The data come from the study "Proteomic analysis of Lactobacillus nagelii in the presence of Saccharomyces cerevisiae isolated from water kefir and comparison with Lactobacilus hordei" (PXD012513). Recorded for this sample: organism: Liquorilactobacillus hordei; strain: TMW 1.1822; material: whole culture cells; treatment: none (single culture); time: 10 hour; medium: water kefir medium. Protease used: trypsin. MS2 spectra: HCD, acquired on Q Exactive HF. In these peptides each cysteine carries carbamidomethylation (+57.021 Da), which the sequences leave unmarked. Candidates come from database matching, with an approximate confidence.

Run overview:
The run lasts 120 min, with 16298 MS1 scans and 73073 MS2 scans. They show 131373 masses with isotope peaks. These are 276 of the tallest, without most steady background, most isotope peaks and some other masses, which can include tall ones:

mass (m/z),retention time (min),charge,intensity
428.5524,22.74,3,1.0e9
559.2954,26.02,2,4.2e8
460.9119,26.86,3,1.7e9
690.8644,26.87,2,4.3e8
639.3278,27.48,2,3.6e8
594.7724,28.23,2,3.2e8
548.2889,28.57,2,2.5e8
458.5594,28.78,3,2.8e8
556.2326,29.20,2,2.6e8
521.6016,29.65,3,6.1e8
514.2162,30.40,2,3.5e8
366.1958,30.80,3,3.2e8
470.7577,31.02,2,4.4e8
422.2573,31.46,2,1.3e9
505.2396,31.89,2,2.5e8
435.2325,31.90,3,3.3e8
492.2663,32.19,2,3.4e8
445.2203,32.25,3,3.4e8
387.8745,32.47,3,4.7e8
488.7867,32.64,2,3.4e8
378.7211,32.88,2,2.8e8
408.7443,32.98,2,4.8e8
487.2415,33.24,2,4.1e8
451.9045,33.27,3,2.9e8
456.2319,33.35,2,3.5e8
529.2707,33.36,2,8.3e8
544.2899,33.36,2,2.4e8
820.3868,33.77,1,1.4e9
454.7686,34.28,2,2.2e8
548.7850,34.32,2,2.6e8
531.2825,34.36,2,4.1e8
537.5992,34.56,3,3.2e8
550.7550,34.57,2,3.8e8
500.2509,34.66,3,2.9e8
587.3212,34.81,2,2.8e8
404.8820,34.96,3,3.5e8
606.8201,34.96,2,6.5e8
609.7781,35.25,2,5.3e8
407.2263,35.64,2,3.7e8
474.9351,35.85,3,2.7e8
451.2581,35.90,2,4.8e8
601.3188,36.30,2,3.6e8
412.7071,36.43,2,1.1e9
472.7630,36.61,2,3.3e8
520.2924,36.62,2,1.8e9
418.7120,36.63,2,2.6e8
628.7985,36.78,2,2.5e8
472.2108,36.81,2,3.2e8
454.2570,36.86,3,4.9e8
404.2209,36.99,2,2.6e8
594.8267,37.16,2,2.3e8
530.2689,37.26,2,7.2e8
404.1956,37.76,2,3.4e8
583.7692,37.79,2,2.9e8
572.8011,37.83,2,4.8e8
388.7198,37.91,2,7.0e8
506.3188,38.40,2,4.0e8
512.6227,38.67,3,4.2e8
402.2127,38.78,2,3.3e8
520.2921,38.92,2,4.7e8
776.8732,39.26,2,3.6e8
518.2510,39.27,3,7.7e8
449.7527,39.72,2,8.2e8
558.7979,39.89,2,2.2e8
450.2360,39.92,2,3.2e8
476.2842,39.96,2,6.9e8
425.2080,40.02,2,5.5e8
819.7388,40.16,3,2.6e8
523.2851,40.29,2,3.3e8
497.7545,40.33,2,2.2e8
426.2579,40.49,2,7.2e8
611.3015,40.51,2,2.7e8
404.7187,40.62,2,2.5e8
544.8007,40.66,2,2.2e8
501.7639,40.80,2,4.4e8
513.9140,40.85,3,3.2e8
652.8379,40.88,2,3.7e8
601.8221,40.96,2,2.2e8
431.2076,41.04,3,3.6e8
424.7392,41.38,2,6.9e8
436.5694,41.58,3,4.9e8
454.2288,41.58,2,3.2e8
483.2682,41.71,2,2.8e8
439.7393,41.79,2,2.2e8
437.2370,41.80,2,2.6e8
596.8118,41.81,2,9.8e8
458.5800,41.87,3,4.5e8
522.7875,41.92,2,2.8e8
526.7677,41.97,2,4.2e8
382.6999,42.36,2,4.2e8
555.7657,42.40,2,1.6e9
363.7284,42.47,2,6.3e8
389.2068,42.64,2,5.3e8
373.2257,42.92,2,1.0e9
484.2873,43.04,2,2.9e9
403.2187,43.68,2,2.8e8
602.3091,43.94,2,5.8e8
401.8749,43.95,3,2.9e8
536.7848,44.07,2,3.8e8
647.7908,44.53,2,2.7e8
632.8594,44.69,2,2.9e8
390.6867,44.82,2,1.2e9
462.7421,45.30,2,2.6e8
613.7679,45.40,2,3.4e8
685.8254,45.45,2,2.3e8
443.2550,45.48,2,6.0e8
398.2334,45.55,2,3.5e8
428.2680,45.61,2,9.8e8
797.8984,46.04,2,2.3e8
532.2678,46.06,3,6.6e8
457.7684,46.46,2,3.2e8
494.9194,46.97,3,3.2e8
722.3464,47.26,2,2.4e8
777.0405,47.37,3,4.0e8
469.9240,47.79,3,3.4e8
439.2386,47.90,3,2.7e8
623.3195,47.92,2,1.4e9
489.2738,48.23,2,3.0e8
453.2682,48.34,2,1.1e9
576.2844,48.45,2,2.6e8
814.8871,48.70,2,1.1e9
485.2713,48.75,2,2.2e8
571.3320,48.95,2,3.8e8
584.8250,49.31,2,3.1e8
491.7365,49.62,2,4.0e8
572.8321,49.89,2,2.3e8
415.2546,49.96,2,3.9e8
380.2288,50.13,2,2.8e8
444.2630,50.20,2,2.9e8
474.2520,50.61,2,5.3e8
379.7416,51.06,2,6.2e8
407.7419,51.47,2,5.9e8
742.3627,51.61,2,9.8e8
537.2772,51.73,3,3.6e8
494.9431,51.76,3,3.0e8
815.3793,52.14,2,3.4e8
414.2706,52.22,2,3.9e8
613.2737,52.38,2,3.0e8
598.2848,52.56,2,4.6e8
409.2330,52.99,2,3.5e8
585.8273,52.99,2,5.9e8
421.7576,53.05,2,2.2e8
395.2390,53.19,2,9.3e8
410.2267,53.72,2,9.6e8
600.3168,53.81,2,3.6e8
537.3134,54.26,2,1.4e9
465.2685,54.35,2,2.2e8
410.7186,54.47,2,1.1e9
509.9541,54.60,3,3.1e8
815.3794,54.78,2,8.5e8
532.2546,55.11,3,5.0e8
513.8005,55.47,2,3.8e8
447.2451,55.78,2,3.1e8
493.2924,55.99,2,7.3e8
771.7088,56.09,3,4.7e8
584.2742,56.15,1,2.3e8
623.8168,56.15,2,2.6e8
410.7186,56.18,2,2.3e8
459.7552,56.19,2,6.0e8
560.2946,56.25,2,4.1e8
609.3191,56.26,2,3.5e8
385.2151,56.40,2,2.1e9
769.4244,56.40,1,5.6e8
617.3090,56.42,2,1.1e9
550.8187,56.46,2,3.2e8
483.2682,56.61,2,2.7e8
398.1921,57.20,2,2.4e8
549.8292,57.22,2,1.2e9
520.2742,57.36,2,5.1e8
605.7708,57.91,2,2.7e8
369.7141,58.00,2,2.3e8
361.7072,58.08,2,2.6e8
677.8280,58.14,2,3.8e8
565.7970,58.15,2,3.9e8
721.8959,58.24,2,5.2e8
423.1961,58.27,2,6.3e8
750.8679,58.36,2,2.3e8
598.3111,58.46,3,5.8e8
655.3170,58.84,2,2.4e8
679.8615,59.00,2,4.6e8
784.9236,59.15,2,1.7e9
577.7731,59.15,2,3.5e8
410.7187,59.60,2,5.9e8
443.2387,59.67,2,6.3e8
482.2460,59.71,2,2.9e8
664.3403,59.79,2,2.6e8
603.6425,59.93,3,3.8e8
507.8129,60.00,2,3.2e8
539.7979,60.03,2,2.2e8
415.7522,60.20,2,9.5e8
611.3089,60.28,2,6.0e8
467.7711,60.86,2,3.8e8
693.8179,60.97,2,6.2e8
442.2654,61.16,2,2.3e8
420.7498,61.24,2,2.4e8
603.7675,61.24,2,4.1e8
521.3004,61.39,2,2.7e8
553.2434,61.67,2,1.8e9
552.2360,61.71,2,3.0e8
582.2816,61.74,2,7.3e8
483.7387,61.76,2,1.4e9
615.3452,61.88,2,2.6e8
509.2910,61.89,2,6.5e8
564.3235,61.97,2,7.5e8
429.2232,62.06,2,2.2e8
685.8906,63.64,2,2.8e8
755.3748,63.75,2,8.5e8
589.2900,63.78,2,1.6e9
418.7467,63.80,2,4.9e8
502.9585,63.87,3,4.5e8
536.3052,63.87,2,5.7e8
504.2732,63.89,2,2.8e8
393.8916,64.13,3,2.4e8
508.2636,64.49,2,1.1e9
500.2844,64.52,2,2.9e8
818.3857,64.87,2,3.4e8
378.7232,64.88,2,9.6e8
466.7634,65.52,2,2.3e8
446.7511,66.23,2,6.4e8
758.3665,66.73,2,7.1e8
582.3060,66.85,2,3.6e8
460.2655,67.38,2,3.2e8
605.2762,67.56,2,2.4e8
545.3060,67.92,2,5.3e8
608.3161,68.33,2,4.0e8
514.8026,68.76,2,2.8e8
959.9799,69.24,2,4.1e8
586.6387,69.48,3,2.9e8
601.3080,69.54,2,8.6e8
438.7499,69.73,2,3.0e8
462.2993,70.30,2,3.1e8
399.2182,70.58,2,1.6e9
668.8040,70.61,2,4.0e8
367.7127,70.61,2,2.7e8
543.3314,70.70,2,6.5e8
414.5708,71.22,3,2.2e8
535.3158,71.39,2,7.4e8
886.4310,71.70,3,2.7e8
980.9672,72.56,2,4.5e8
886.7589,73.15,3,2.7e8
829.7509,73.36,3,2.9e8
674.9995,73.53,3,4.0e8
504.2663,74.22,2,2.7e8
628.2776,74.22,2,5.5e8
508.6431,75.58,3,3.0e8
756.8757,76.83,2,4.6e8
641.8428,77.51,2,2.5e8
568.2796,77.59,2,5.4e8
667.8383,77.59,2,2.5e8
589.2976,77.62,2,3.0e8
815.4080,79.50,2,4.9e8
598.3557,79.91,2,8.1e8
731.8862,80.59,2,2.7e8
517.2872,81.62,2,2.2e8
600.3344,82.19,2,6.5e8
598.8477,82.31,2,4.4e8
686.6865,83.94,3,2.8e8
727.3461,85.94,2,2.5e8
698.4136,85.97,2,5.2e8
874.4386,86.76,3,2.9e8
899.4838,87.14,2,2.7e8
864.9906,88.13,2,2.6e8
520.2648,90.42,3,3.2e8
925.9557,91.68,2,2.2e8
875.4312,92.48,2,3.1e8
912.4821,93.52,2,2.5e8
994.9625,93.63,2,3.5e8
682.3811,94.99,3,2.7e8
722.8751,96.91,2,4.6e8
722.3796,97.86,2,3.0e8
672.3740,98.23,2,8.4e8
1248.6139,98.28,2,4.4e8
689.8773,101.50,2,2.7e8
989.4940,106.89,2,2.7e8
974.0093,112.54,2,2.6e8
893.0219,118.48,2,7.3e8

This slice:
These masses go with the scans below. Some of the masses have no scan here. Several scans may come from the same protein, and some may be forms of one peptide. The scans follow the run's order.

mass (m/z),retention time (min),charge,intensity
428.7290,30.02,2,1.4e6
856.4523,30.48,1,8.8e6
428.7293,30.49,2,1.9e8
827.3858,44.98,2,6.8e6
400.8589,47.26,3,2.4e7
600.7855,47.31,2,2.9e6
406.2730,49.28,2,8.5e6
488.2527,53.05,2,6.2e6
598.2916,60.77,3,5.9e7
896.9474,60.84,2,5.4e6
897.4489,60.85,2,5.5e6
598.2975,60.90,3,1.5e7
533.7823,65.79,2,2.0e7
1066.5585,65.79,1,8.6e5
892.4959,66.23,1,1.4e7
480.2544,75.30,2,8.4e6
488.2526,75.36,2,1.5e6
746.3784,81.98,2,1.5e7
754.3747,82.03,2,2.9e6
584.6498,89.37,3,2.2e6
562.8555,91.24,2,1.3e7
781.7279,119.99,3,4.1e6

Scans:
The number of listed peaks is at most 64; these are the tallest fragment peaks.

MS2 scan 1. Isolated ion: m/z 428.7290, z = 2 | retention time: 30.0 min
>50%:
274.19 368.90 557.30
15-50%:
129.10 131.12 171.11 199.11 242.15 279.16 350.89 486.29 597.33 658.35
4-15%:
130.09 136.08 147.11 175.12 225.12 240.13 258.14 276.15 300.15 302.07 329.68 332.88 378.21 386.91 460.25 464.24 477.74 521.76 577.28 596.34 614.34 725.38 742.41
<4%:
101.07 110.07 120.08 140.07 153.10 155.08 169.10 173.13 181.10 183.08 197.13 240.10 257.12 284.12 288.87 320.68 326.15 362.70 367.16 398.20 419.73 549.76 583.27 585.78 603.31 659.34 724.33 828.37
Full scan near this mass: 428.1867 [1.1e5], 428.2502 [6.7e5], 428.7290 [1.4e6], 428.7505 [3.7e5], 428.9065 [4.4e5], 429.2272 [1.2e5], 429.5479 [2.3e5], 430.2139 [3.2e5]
Peak labels: 175.12 = y1 +R | 274.19 = y2 +V | 460.25 = y4 +AD | 557.30 = y5 +P | 279.16 = y5(2+) | 658.35 = y6 +T | 378.21 = y7(2+) +P | 199.11 = b2 +TP | 300.15 = b3 +T | 583.27 = b6 +PAD | 320.68 = y6-H2O(2+) | 181.10 = b2-H2O | 171.11 = a2 | 169.10 = int(PA) | 284.12 = int(PAD)
Top candidate: TPTPADVR
How sure: 99%

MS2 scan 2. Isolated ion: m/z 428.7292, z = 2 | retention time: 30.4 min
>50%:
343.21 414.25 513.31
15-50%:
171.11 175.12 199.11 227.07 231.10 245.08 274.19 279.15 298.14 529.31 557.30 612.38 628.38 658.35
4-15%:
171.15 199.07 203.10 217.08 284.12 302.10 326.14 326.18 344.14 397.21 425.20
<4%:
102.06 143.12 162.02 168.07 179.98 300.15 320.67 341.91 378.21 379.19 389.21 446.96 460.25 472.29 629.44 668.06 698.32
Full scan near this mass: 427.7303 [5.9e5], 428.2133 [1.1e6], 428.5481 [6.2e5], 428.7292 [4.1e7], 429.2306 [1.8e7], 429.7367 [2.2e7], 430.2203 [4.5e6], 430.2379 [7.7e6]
The same precursor as scan 1 and at about the same time. Recurring here: scan 1's b3, y1, y2, y4, y5, y5(2+), y6 and y7(2+).
Peak labels: 175.12 = y1 +R | 274.19 = y2 +V | 389.21 = y3 +D | 460.25 = y4 +A | 557.30 = y5 +P | 279.15 = y5(2+) | 658.35 = y6 +T | 378.21 = y7(2+) +P | 199.11 = b2 +TP | 300.15 = b3 +T | 397.21 = b4 +P | 320.67 = y6-H2O(2+) | 379.19 = b4-H2O | 171.11 = a2 | 284.12 = int(PAD)
Top candidate: TPTPADVR
How sure: 99%
Further peaks fit a co-eluting peptide: EDVVAPAR/2 at m/z 428.73, with 245.08 = b2 | 343.21 = y3 | 344.14 = b3 | 414.25 = y4 | 513.31 = y5 | 612.38 = y6

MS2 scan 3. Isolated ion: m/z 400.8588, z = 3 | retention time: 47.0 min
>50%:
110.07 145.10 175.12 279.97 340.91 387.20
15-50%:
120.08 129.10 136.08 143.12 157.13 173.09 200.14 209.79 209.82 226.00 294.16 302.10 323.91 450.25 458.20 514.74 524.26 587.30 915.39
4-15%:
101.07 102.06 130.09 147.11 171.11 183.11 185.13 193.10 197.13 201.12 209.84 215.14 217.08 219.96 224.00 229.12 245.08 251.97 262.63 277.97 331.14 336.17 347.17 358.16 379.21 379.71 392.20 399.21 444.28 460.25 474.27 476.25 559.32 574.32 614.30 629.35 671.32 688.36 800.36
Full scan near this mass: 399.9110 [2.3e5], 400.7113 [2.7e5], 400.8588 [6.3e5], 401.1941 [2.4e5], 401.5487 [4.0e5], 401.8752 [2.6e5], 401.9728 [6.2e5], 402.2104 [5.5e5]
Peak labels: 175.12 = y1 +R | 387.20 = y3 +PD | 524.26 = y4 +H | 262.63 = y4(2+) | 671.32 = y5 +F | 336.17 = y5(2+) | 800.36 = y6 +E | 915.39 = y7 +D | 458.20 = y7(2+) | 514.74 = y8(2+) +I | 173.09 = b2 +TA | 145.10 = a2 | 358.16 = int(IDE) | 102.06 = imm. E | 110.07 = imm. H | 120.08 = imm. F
Top candidate: TAIDEFHPDR
How sure: 99%

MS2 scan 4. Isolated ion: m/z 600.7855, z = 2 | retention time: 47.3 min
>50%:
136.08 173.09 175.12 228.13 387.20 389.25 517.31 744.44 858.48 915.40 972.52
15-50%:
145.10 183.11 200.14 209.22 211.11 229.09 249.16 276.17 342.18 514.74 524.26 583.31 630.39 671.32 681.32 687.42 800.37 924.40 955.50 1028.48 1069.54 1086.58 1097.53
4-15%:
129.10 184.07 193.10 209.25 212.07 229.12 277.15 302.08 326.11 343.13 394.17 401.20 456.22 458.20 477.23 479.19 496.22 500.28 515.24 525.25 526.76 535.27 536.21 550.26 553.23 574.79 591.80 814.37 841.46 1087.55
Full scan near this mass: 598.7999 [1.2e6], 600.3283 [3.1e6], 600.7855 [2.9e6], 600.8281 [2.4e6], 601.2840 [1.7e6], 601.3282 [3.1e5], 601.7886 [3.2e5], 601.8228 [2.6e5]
The same neutral mass as scan 3, in a different charge state and at about the same time. Shared peaks include that scan's y1, y3, y4, y5, y6, y7, y7(2+) and y8(2+).
Peak labels: 175.12 = y1 +R | 387.20 = y3 +PD | 524.26 = y4 +H | 671.32 = y5 +F | 800.37 = y6 +E | 915.40 = y7 +D | 458.20 = y7(2+) | 1028.48 = y8 +I | 514.74 = y8(2+) | 550.26 = y9(2+) +A | 173.09 = b2 +TA | 401.20 = b4 +ID | 814.37 = b7 +EFH | 456.22 = b8(2+) +P | 145.10 = a2
Top candidate: TAIDEFHPDR
How sure: 99%
Further peaks fit a co-eluting peptide: INNNGGIQLTR/2 at m/z 600.33, with 228.13 = b2 | 276.17 = y2 | 342.18 = b3 | 389.25 = y3 | 517.31 = y4 | 630.39 = y5 | 744.44 = y7 | 858.48 = y8 | 972.52 = y9

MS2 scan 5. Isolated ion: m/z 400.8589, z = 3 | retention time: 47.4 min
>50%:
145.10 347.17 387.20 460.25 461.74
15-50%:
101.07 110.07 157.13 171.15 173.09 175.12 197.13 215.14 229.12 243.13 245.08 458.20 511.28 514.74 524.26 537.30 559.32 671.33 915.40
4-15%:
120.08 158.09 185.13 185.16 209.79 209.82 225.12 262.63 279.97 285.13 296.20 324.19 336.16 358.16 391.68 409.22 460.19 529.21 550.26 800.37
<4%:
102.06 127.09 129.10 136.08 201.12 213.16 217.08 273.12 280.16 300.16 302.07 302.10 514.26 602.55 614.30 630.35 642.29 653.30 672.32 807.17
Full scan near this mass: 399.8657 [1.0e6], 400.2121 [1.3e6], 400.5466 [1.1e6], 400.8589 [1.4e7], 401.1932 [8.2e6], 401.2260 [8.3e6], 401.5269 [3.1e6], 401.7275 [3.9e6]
Same precursor as scan 3 and at about the same time. Recurring here: that scan's y4, y4(2+), y5, y5(2+), y6, y7, y7(2+) and y8(2+).
Peak labels: 175.12 = y1 +R | 387.20 = y3 +PD | 524.26 = y4 +H | 262.63 = y4(2+) | 671.33 = y5 +F | 336.16 = y5(2+) | 800.37 = y6 +E | 915.40 = y7 +D | 458.20 = y7(2+) | 514.74 = y8(2+) +I | 550.26 = y9(2+) +A | 173.09 = b2 +TA | 158.09 = y1-NH3 | 273.12 = y2-NH3 | 391.68 = y6-H2O(2+) | 145.10 = a2 | 157.13 = int(AI-CO) | 185.13 = int(AI) | 201.12 = int(ID-CO) | 217.08 = int(DE-CO) | 229.12 = int(ID) | 245.08 = int(DE) | 285.13 = int(FH) | 300.16 = int(AID) | 358.16 = int(IDE) | 529.21 = int(DEFH) | 102.06 = imm. E | 110.07 = imm. H | 120.08 = imm. F
Top candidate: TAIDEFHPDR
How sure: 99%

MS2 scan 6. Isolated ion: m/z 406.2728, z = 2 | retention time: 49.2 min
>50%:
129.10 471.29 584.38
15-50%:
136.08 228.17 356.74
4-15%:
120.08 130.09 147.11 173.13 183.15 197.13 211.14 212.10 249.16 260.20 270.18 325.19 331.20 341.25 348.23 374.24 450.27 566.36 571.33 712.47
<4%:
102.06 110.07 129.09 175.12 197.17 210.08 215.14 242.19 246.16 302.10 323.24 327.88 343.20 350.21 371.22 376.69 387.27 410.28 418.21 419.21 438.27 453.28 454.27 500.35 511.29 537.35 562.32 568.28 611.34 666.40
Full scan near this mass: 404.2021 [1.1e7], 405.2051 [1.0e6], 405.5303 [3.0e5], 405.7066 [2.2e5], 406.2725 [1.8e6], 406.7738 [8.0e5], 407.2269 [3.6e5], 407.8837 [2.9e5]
Peak labels: 147.11 = y1 +K | 260.20 = y2 +L | 374.24 = y3 +N | 471.29 = y4 +P | 584.38 = y5 +I | 712.47 = y6 +K | 356.74 = y6(2+) | 228.17 = b2 +VK | 341.25 = b3 +I | 129.10 = y1-H2O | 130.09 = y1-NH3 | 242.19 = y2-H2O | 453.28 = y4-H2O | 454.27 = y4-NH3 | 348.23 = y6-NH3(2+) | 211.14 = b2-NH3 | 323.24 = b3-H2O | 212.10 = int(PN) | 325.19 = int(IPN)
Top candidate: VKIPNLK
How sure: 99%

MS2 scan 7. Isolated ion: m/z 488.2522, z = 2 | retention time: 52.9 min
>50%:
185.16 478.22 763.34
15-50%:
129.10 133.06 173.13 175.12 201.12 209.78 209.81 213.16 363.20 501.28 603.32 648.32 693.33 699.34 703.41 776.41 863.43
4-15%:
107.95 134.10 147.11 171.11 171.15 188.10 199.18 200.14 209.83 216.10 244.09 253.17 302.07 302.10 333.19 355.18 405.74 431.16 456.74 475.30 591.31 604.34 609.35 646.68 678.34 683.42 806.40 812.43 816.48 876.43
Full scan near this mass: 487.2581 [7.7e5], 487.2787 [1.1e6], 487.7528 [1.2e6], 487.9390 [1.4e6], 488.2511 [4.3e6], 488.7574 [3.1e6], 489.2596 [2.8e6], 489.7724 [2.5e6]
Peak labels: 147.11 = y1 +K | 333.19 = y2 +W | 501.28 = y4 +PA | 648.32 = y5 +M[Oxidation] | 763.34 = y6 +D | 876.43 = y7 +I | 213.16 = b2 +VI | 129.10 = y1-H2O | 699.34 = y6-CH4SO | 812.43 = y7-CH4SO | 185.16 = a2 | 355.18 = int(PAW) | 431.16 = int(DM[Oxidation]PA)
Top candidate: VIDM[Oxidation]PAWK
How sure: 99%

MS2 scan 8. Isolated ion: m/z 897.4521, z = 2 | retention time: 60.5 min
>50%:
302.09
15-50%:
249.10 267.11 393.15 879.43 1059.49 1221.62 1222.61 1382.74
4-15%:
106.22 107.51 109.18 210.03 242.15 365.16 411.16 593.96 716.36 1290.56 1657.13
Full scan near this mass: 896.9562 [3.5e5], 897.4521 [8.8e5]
Peak labels: 1059.49 = y8 | 1382.74 = y11 +PLL | 267.11 = b2 +EH | 411.16 = b4 +GS | 249.10 = b2-H2O | 393.15 = b4-H2O | 716.36 = b7-H2O | 879.43 = b8-H2O
Top candidate: EHGSPLLYYTQQQTK with an M+1 precursor
How sure: 60%

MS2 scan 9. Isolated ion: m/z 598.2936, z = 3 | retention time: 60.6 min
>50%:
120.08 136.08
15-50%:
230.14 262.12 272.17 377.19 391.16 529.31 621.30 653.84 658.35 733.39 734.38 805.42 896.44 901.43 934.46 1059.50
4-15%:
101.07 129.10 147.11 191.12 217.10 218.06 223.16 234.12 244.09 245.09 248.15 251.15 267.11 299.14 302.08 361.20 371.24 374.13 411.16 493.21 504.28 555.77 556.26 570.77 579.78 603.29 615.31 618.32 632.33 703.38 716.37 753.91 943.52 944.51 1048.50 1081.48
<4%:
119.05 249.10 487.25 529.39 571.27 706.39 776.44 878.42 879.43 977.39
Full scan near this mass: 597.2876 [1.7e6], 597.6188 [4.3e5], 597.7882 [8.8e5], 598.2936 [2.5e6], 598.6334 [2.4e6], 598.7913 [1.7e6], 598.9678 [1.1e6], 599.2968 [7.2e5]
Peak labels: 147.11 = y1 +K | 504.28 = y4 +QQT | 632.33 = y5 +Q | 733.39 = y6 +T | 896.44 = y7 +Y | 1059.50 = y8 +Y | 267.11 = b2 +EH | 411.16 = b4 +GS | 621.30 = b6 +PL | 734.38 = b7 +L | 129.10 = y1-H2O | 487.25 = y4-NH3 | 615.31 = y5-NH3 | 878.42 = y7-H2O | 249.10 = b2-H2O | 603.29 = b6-H2O | 716.37 = b7-H2O | 879.43 = b8-H2O | 706.39 = a7 | 101.07 = imm. Q | 136.08 = imm. Y
Top candidate: EHGSPLLYYTQQQTK
How sure: 90%

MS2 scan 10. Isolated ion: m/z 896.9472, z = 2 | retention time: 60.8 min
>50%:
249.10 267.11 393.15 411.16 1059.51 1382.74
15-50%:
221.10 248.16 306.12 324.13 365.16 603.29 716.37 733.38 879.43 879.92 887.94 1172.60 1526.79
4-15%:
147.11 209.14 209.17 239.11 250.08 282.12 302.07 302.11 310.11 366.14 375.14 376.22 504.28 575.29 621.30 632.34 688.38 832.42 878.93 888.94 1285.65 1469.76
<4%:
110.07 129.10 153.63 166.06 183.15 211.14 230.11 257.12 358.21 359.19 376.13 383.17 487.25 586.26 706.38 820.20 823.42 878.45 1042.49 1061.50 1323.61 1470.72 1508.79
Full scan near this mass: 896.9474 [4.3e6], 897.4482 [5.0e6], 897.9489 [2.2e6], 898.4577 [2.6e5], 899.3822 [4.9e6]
Same neutral mass as scan 9, at another charge and at about the same time. Recurring here: that scan's b2, b4, b6, y1, y4, y5, y6 and y8.
Peak labels: 147.11 = y1 +K | 248.16 = y2 +T | 376.22 = y3 +Q | 504.28 = y4 +Q | 632.34 = y5 +Q | 733.38 = y6 +T | 1059.51 = y8 +YY | 1172.60 = y9 +L | 1382.74 = y11 +PL | 1469.76 = y12 +S | 1526.79 = y13 +G | 832.42 = y14(2+) +H | 267.11 = b2 +EH | 324.13 = b3 +G | 411.16 = b4 +S | 621.30 = b6 +PL | 129.10 = y1-H2O | 358.21 = y3-H2O | 359.19 = y3-NH3 | 487.25 = y4-NH3 | 1508.79 = y13-H2O | 823.42 = y14-H2O(2+) | 249.10 = b2-H2O | 306.12 = b3-H2O | 393.15 = b4-H2O | 603.29 = b6-H2O | 716.37 = b7-H2O | 879.43 = b8-H2O | 1042.49 = b9-H2O | 239.11 = a2 | 383.17 = a4 | 887.94 = parent-H2O(2+) | 183.15 = int(PL-CO) | 211.14 = int(PL) | 230.11 = int(TQ) | 257.12 = int(QQ) | 282.12 = int(HGS) | 110.07 = imm. H
Top candidate: EHGSPLLYYTQQQTK
How sure: 99%

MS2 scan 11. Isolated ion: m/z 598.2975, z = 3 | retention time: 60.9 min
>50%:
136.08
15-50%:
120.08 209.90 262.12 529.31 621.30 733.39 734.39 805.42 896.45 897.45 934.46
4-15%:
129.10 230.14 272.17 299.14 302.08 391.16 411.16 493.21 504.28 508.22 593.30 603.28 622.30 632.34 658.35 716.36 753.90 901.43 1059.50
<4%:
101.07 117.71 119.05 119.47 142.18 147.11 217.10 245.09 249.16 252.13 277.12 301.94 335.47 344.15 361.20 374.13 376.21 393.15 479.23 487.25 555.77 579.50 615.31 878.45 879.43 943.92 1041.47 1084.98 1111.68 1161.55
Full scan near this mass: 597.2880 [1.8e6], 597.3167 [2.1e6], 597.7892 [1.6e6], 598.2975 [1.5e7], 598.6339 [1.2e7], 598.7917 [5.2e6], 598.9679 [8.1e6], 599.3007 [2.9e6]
Same neutral mass as scan 10, at another charge and at about the same time. Shared peaks include that scan's b4, b6, y1, y4, y5, y6 and y8.
Peak labels: 147.11 = y1 +K | 504.28 = y4 +QQT | 632.34 = y5 +Q | 733.39 = y6 +T | 896.45 = y7 +Y | 1059.50 = y8 +Y | 411.16 = b4 | 508.22 = b5 +P | 621.30 = b6 +L | 734.39 = b7 +L | 897.45 = b8 +Y | 1161.55 = b10 +YT | 129.10 = y1-H2O | 487.25 = y4-NH3 | 615.31 = y5-NH3 | 878.45 = y7-H2O | 393.15 = b4-H2O | 603.28 = b6-H2O | 716.36 = b7-H2O | 879.43 = b8-H2O | 593.30 = a6 | 101.07 = imm. Q | 136.08 = imm. Y
Top candidate: EHGSPLLYYTQQQTK
How sure: 99%

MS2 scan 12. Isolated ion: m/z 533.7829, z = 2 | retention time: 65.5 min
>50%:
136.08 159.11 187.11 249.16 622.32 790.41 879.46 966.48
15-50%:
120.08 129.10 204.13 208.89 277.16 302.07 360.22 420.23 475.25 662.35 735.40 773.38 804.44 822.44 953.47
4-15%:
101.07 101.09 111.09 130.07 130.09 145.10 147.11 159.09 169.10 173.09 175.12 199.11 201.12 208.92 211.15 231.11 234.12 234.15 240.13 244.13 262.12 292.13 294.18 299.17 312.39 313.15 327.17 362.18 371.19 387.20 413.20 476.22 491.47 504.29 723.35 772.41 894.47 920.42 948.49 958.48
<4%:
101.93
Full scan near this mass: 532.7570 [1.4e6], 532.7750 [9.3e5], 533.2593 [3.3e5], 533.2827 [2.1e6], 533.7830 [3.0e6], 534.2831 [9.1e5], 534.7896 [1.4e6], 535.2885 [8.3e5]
Peak labels: 147.11 = y1 +K | 234.15 = y2 +S | 420.23 = y3 +W | 662.35 = y5 +EI | 790.41 = y6 +Q | 953.47 = y7 +Y | 277.16 = b2 +LY | 129.10 = y1-H2O | 130.09 = y1-NH3 | 772.41 = y6-H2O | 773.38 = y6-NH3 | 387.20 = b3-H2O | 249.16 = a2 | 371.19 = int(QEI) | 101.07 = imm. Q | 136.08 = imm. Y | 159.09 = imm. W
Top candidate: LYQEIWSK
How sure: 99%

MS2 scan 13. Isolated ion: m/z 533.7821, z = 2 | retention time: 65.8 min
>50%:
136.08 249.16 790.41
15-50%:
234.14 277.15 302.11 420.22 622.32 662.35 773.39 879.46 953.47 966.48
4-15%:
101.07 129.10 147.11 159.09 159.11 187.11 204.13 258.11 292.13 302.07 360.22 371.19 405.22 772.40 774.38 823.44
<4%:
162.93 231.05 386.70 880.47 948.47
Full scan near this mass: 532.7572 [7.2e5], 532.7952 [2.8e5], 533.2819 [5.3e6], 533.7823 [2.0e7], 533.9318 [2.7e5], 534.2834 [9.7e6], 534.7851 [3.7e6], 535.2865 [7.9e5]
Same precursor as scan 12 and at about the same time. The peaks in common include scan 12's b2, y1, y2, y3, y5, y6 and y7.
Peak labels: 147.11 = y1 +K | 234.14 = y2 +S | 420.22 = y3 +W | 662.35 = y5 +EI | 790.41 = y6 +Q | 953.47 = y7 +Y | 277.15 = b2 +LY | 405.22 = b3 +Q | 129.10 = y1-H2O | 772.40 = y6-H2O | 773.39 = y6-NH3 | 386.70 = y6-H2O(2+) | 249.16 = a2 | 258.11 = int(QE) | 292.13 = int(YQ) | 371.19 = int(QEI) | 101.07 = imm. Q | 136.08 = imm. Y | 159.09 = imm. W
Top candidate: LYQEIWSK
How sure: 99%

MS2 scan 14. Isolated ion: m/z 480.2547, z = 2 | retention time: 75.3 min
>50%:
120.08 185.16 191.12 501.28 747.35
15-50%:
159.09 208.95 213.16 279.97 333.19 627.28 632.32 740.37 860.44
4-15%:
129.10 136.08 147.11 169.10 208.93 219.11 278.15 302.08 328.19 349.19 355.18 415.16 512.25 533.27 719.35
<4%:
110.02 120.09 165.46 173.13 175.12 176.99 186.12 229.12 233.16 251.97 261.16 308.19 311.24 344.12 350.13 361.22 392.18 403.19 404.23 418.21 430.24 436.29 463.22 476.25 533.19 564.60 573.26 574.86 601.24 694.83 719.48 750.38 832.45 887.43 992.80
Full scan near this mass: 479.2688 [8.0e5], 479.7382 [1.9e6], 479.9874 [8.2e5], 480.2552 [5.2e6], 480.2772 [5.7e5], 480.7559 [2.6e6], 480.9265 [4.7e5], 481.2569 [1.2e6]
Relative to scan 7, the neutral mass is about 16.00 Da lighter. The peaks in common include that scan's b2, y1, y2 and y4. Shifted by that mass: scan 7's y5 to 632.32, y6 to 747.35, y7 to 860.44.
Peak labels: 147.11 = y1 +K | 333.19 = y2 +W | 404.23 = y3 +A | 501.28 = y4 +P | 632.32 = y5 +M | 747.35 = y6 +D | 860.44 = y7 +I | 213.16 = b2 +VI | 328.19 = b3 +D | 129.10 = y1-H2O | 185.16 = a2 | 169.10 = int(PA) | 229.12 = int(ID) | 344.12 = int(DMP) | 355.18 = int(PAW) | 415.16 = int(DMPA) | 159.09 = imm. W
Top candidate: VIDMPAWK
How sure: 99%
Further peaks fit a co-eluting peptide: AFLDYAMK/2 at m/z 479.74, with 219.11 = b2 | 278.15 = y2 | 349.19 = y3 | 512.25 = y4 | 740.37 = y6 | 887.43 = y7

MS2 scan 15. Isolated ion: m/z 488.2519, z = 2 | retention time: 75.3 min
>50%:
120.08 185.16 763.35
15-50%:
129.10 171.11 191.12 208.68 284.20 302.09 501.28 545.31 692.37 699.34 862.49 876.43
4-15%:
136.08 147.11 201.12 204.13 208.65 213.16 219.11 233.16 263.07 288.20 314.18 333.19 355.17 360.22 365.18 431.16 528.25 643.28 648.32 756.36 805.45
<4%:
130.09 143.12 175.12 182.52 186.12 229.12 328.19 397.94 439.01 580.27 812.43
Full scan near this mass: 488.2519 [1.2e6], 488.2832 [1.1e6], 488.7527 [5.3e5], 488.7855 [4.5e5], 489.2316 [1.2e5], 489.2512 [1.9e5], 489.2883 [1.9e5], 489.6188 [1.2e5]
Same precursor as scan 7, but 22 min later. Shared peaks include that scan's b2, y1, y2, y4, y5, y6 and y7.
Peak labels: 147.11 = y1 +K | 333.19 = y2 +W | 501.28 = y4 +PA | 648.32 = y5 +M[Oxidation] | 763.35 = y6 +D | 876.43 = y7 +I | 213.16 = b2 +VI | 328.19 = b3 +D | 129.10 = y1-H2O | 130.09 = y1-NH3 | 699.34 = y6-CH4SO | 812.43 = y7-CH4SO | 185.16 = a2 | 355.17 = int(PAW) | 431.16 = int(DM[Oxidation]PA)
Top candidate: VIDM[Oxidation]PAWK
How sure: 99%

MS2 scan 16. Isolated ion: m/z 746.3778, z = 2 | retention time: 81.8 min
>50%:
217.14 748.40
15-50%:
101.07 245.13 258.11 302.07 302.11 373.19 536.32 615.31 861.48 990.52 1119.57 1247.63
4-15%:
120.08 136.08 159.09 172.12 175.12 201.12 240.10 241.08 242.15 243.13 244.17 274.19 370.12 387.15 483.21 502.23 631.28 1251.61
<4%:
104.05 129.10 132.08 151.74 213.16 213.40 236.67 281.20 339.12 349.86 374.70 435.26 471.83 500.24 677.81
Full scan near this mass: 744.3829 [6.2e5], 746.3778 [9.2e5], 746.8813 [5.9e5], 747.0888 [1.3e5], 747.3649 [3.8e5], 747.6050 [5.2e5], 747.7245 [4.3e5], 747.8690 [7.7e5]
Peak labels: 175.12 = y1 +R | 274.19 = y2 +V | 536.32 = y4 +YV | 748.40 = y6 +PD | 374.70 = y6(2+) | 861.48 = y7 +L | 990.52 = y8 +E | 1119.57 = y9 +E | 1247.63 = y10 +Q | 245.13 = b2 +ML | 373.19 = b3 +Q | 502.23 = b4 +E | 631.28 = b5 +E | 615.31 = y10-H2O(2+) | 217.14 = a2 | 240.10 = int(QE-H2O) | 242.15 = int(LQ) | 243.13 = int(EL) | 258.11 = int(QE) | 387.15 = int(QEE) | 500.24 = int(LQEE) | 101.07 = imm. Q | 104.05 = imm. M | 136.08 = imm. Y
Top candidate: MLQEELPDYVVR
How sure: 99%

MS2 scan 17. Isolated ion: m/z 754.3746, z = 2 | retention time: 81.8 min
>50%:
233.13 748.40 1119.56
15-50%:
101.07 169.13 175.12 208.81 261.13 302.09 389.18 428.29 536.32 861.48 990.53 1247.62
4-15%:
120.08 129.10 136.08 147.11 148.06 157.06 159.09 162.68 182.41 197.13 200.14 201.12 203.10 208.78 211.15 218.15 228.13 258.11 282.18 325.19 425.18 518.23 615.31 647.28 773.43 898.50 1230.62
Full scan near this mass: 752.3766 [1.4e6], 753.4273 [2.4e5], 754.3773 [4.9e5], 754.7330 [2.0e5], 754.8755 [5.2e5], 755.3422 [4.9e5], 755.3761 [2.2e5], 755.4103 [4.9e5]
Compared with scan 16, the neutral mass is about 15.99 Da heavier. The peaks in common include that scan's y1, y4, y6, y7, y8, y9 and y10. Moved by the same mass: that scan's b2 to 261.13, b3 to 389.18, b4 to 518.23, b5 to 647.28.
Peak labels: 175.12 = y1 +R | 536.32 = y4 +YVV | 748.40 = y6 +PD | 861.48 = y7 +L | 990.53 = y8 +E | 1119.56 = y9 +E | 1247.62 = y10 +Q | 261.13 = b2 +M[Oxidation]L | 389.18 = b3 +Q | 518.23 = b4 +E | 647.28 = b5 +E | 1230.62 = y10-NH3 | 615.31 = y10-H2O(2+) | 197.13 = b2-CH4SO | 325.19 = b3-CH4SO | 233.13 = a2 | 211.15 = int(LP) | 258.11 = int(QE) | 101.07 = imm. Q | 136.08 = imm. Y
Top candidate: M[Oxidation]LQEELPDYVVR
How sure: 99%

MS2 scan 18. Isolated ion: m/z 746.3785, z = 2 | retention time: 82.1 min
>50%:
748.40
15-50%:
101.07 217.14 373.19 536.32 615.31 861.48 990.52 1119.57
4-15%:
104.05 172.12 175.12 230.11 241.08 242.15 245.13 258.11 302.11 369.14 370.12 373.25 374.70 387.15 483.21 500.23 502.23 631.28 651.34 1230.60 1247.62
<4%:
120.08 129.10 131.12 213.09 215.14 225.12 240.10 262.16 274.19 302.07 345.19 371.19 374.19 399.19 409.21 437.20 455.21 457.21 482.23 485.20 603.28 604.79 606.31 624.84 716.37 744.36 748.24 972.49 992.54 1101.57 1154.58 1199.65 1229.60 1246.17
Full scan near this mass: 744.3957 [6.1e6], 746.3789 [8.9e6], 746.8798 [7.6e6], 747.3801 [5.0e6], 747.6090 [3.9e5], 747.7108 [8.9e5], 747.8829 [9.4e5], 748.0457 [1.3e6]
Same precursor as scan 16 and at about the same time. Shared peaks include scan 16's y2, y4, y6, y6(2+), y7, y8, y9 and y10.
Peak labels: 175.12 = y1 +R | 274.19 = y2 +V | 373.25 = y3 +V | 536.32 = y4 +Y | 651.34 = y5 +D | 748.40 = y6 +P | 374.70 = y6(2+) | 861.48 = y7 +L | 990.52 = y8 +E | 1119.57 = y9 +E | 1247.62 = y10 +Q | 245.13 = b2 +ML | 373.19 = b3 +Q | 502.23 = b4 +E | 631.28 = b5 +E | 744.36 = b6 +L | 1101.57 = y9-H2O | 1230.60 = y10-NH3 | 615.31 = y10-H2O(2+) | 485.20 = b4-NH3 | 217.14 = a2 | 345.19 = a3 | 603.28 = a5 | 213.09 = int(PD) | 230.11 = int(QE-CO) | 240.10 = int(QE-H2O) | 242.15 = int(LQ) | 258.11 = int(QE) | 369.14 = int(QEE-H2O) | 371.19 = int(LQE) | 387.15 = int(QEE) | 455.21 = int(ELPD) | 500.23 = int(LQEE) | 101.07 = imm. Q | 104.05 = imm. M
Top candidate: MLQEELPDYVVR
How sure: 99%

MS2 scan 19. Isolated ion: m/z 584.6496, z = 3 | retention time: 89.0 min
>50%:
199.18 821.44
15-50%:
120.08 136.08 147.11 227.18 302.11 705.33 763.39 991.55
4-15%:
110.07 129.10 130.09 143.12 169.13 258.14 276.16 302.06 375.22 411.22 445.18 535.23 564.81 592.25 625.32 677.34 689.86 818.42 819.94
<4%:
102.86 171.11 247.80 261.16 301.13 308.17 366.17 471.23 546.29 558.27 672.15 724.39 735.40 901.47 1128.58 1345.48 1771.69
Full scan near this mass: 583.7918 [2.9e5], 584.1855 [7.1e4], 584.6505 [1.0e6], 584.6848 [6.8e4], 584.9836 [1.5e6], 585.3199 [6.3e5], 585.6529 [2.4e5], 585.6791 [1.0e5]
Peak labels: 147.11 = y1 +K | 276.16 = y2 +E | 375.22 = y3 +V | 625.32 = y5 +SY | 724.39 = y6 +V | 821.44 = y7 +P | 411.22 = y7(2+) | 991.55 = y9 +GI | 564.81 = y10(2+) +H | 689.86 = y12(2+) +SY | 763.39 = y13(2+) +F | 819.94 = y14(2+) +L | 227.18 = b2 +LL | 818.42 = b7 | 129.10 = y1-H2O | 130.09 = y1-NH3 | 258.14 = y2-H2O | 199.18 = a2 | 143.12 = int(GI-CO) | 171.11 = int(GI) | 261.16 = int(LF) | 308.17 = int(HGI) | 445.18 = int(SYHG) | 471.23 = int(YHGI) | 535.23 = int(FSYH) | 110.07 = imm. H | 120.08 = imm. F | 136.08 = imm. Y
Top candidate: LLFSYHGIPVSYVEK
How sure: 99%

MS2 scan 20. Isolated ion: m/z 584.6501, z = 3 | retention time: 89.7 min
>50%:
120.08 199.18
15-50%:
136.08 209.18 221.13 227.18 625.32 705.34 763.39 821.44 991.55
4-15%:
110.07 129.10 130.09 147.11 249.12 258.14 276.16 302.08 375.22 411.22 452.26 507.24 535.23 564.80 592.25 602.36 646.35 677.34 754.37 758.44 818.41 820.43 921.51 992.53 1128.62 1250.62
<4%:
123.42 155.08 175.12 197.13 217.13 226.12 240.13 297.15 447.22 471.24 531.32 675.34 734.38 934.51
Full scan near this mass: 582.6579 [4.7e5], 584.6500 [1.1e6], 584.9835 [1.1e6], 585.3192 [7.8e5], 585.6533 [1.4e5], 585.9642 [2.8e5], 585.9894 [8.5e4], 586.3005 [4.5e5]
The same precursor as scan 19. Shared peaks include that scan's y2, y3, y5, y7, y7(2+), y9, y10(2+) and y13(2+).
Peak labels: 147.11 = y1 +K | 276.16 = y2 +E | 375.22 = y3 +V | 625.32 = y5 +SY | 821.44 = y7 +PV | 411.22 = y7(2+) | 934.51 = y8 +I | 991.55 = y9 +G | 1128.62 = y10 +H | 564.80 = y10(2+) | 646.35 = y11(2+) +Y | 763.39 = y13(2+) +FS | 227.18 = b2 +LL | 818.41 = b7 | 129.10 = y1-H2O | 130.09 = y1-NH3 | 258.14 = y2-H2O | 754.37 = y13-H2O(2+) | 199.18 = a2 | 197.13 = int(PV) | 447.22 = int(PVSY) | 471.24 = int(YHGI) | 535.23 = int(FSYH) | 675.34 = int(PVSYVE) | 110.07 = imm. H | 120.08 = imm. F | 136.08 = imm. Y
Top candidate: LLFSYHGIPVSYVEK
How sure: 99%

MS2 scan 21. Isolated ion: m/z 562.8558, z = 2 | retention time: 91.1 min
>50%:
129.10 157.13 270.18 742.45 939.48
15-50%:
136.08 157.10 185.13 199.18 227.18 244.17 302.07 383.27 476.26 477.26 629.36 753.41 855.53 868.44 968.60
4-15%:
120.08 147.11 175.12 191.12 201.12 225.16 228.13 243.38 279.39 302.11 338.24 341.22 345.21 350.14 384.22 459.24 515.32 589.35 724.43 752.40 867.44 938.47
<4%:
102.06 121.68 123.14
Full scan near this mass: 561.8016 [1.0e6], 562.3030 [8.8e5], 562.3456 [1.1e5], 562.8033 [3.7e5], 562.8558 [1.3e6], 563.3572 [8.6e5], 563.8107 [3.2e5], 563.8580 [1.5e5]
Peak labels: 147.11 = y1 +K | 244.17 = y2 +P | 345.21 = y3 +T | 515.32 = y5 +LG | 629.36 = y6 +N | 742.45 = y7 +I | 855.53 = y8 +L | 157.10 = b2 +GV | 270.18 = b3 +L | 383.27 = b4 +L | 384.22 = y4-H2O | 724.43 = y7-H2O | 129.10 = a2 | 199.18 = int(LL-CO) | 227.18 = int(LL) | 228.13 = int(IN) | 341.22 = int(LIN)
Top candidate: GVLLINLGTPK
How sure: 99%
Further peaks fit a co-eluting peptide: AIADYLPGFR/2 at m/z 561.80, with 175.12 = y1 | 185.13 = b2 | 476.26 = y4 | 589.35 = y5 | 867.44 = y7 | 938.47 = y8

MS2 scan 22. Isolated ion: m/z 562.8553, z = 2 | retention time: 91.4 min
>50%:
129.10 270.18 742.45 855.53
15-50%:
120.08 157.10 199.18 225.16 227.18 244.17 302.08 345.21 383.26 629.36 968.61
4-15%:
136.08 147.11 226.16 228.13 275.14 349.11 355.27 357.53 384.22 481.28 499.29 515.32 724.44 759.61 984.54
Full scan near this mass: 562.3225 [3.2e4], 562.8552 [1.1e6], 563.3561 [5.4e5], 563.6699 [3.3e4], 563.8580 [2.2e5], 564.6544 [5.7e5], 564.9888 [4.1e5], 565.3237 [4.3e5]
The same precursor as scan 21 and at about the same time. Shared peaks include scan 21's b4, y1, y2, y3, y5, y6, y7 and y8.
Peak labels: 147.11 = y1 +K | 244.17 = y2 +P | 345.21 = y3 +T | 515.32 = y5 +LG | 629.36 = y6 +N | 742.45 = y7 +I | 855.53 = y8 +L | 968.61 = y9 +L | 157.10 = b2 +GV | 270.18 = b3 +L | 383.26 = b4 +L | 226.16 = y2-H2O | 384.22 = y4-H2O | 724.44 = y7-H2O | 129.10 = a2 | 355.27 = a4 | 199.18 = int(LL-CO) | 227.18 = int(LL) | 228.13 = int(IN)
Top candidate: GVLLINLGTPK
How sure: 99%

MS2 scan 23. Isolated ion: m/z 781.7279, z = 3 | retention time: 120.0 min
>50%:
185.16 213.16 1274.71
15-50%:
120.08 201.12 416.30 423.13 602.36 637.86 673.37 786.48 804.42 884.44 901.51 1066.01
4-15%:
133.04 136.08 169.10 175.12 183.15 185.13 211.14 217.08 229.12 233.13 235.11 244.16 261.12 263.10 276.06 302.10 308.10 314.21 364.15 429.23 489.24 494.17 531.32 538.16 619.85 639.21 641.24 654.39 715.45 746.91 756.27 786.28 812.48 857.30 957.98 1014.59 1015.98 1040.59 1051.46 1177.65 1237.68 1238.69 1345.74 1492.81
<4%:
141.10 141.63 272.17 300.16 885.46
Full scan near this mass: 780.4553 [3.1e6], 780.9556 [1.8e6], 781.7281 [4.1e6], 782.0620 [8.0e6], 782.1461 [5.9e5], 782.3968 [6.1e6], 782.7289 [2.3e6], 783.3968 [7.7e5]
Peak labels: 175.12 = y1 +R | 416.30 = y3 +KI | 531.32 = y4 +D | 602.36 = y5 +A | 715.45 = y6 +L | 786.48 = y7 +A | 901.51 = y8 +D | 1014.59 = y9 +I | 1177.65 = y10 +Y | 1274.71 = y11 +P | 637.86 = y11(2+) | 1345.74 = y12 +A | 673.37 = y12(2+) | 1492.81 = y13 +F | 746.91 = y13(2+) | 804.42 = y14(2+) +D | 884.44 = y15(2+) +C | 957.98 = y16(2+) +F | 1066.01 = y18(2+) +TD | 213.16 = b2 +IV | 314.21 = b3 +T | 429.23 = b4 +D | 1051.46 = b9-H2O | 185.16 = a2 | 141.10 = int(AP-CO) | 169.10 = int(AP) | 185.13 = int(AL) | 201.12 = int(VT) | 217.08 = int(TD) | 229.12 = int(ID) | 233.13 = int(PY-CO) | 235.11 = int(DF-CO) | 261.12 = int(PY) | 263.10 = int(DF) | 276.06 = int(CD) | 300.16 = int(IDA) | 308.10 = int(FC) | 364.15 = int(TDF) | 423.13 = int(DFC) | 489.24 = int(PYID) | 494.17 = int(CDFA) | 538.16 = int(DFCD) | 120.08 = imm. F | 133.04 = imm. C(cam) | 136.08 = imm. Y
Top candidate: IVTDFCDFAPYIDALADKIR
How sure: 99%

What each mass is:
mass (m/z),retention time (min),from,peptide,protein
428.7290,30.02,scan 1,TPTPADVR,cpfC
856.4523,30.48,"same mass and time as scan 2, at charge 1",TPTPADVR,cpfC
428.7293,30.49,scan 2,TPTPADVR,cpfC
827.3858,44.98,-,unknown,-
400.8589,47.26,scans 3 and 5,TAIDEFHPDR,cpfC
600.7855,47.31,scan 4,TAIDEFHPDR,cpfC
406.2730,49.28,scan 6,VKIPNLK,cpfC
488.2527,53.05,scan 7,VIDM[Oxidation]PAWK,cpfC
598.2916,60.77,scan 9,EHGSPLLYYTQQQTK,cpfC
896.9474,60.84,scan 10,EHGSPLLYYTQQQTK,cpfC
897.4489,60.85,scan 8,EHGSPLLYYTQQQTK with an M+1 precursor (uncertain),"cpfC, if the peptide is right"
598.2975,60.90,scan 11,EHGSPLLYYTQQQTK,cpfC
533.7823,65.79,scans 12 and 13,LYQEIWSK,cpfC
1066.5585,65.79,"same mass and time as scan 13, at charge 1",LYQEIWSK,cpfC
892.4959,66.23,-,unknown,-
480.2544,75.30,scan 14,VIDMPAWK,cpfC
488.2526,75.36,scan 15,VIDM[Oxidation]PAWK,cpfC
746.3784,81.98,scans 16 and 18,MLQEELPDYVVR,cpfC
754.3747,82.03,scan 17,M[Oxidation]LQEELPDYVVR,cpfC
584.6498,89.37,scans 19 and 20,LLFSYHGIPVSYVEK,cpfC
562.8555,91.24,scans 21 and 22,GVLLINLGTPK,cpfC
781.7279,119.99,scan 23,IVTDFCDFAPYIDALADKIR,cpfC

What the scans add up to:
- Scans 1, 2, 3, 4, 5, 6, 7, 9, 10, 11, 12, 13, 14, 15, 16, 17, 18, 19, 20, 21, 22 and 23: 10 peptides of Coproporphyrin III ferrochelatase (cpfC, A0A3Q8CEC4, Liquorilactobacillus hordei). These scans cover residues 4-22, 34-41, 61-95 and 149-200 of its 329 residues. Scan 8 may belong here too.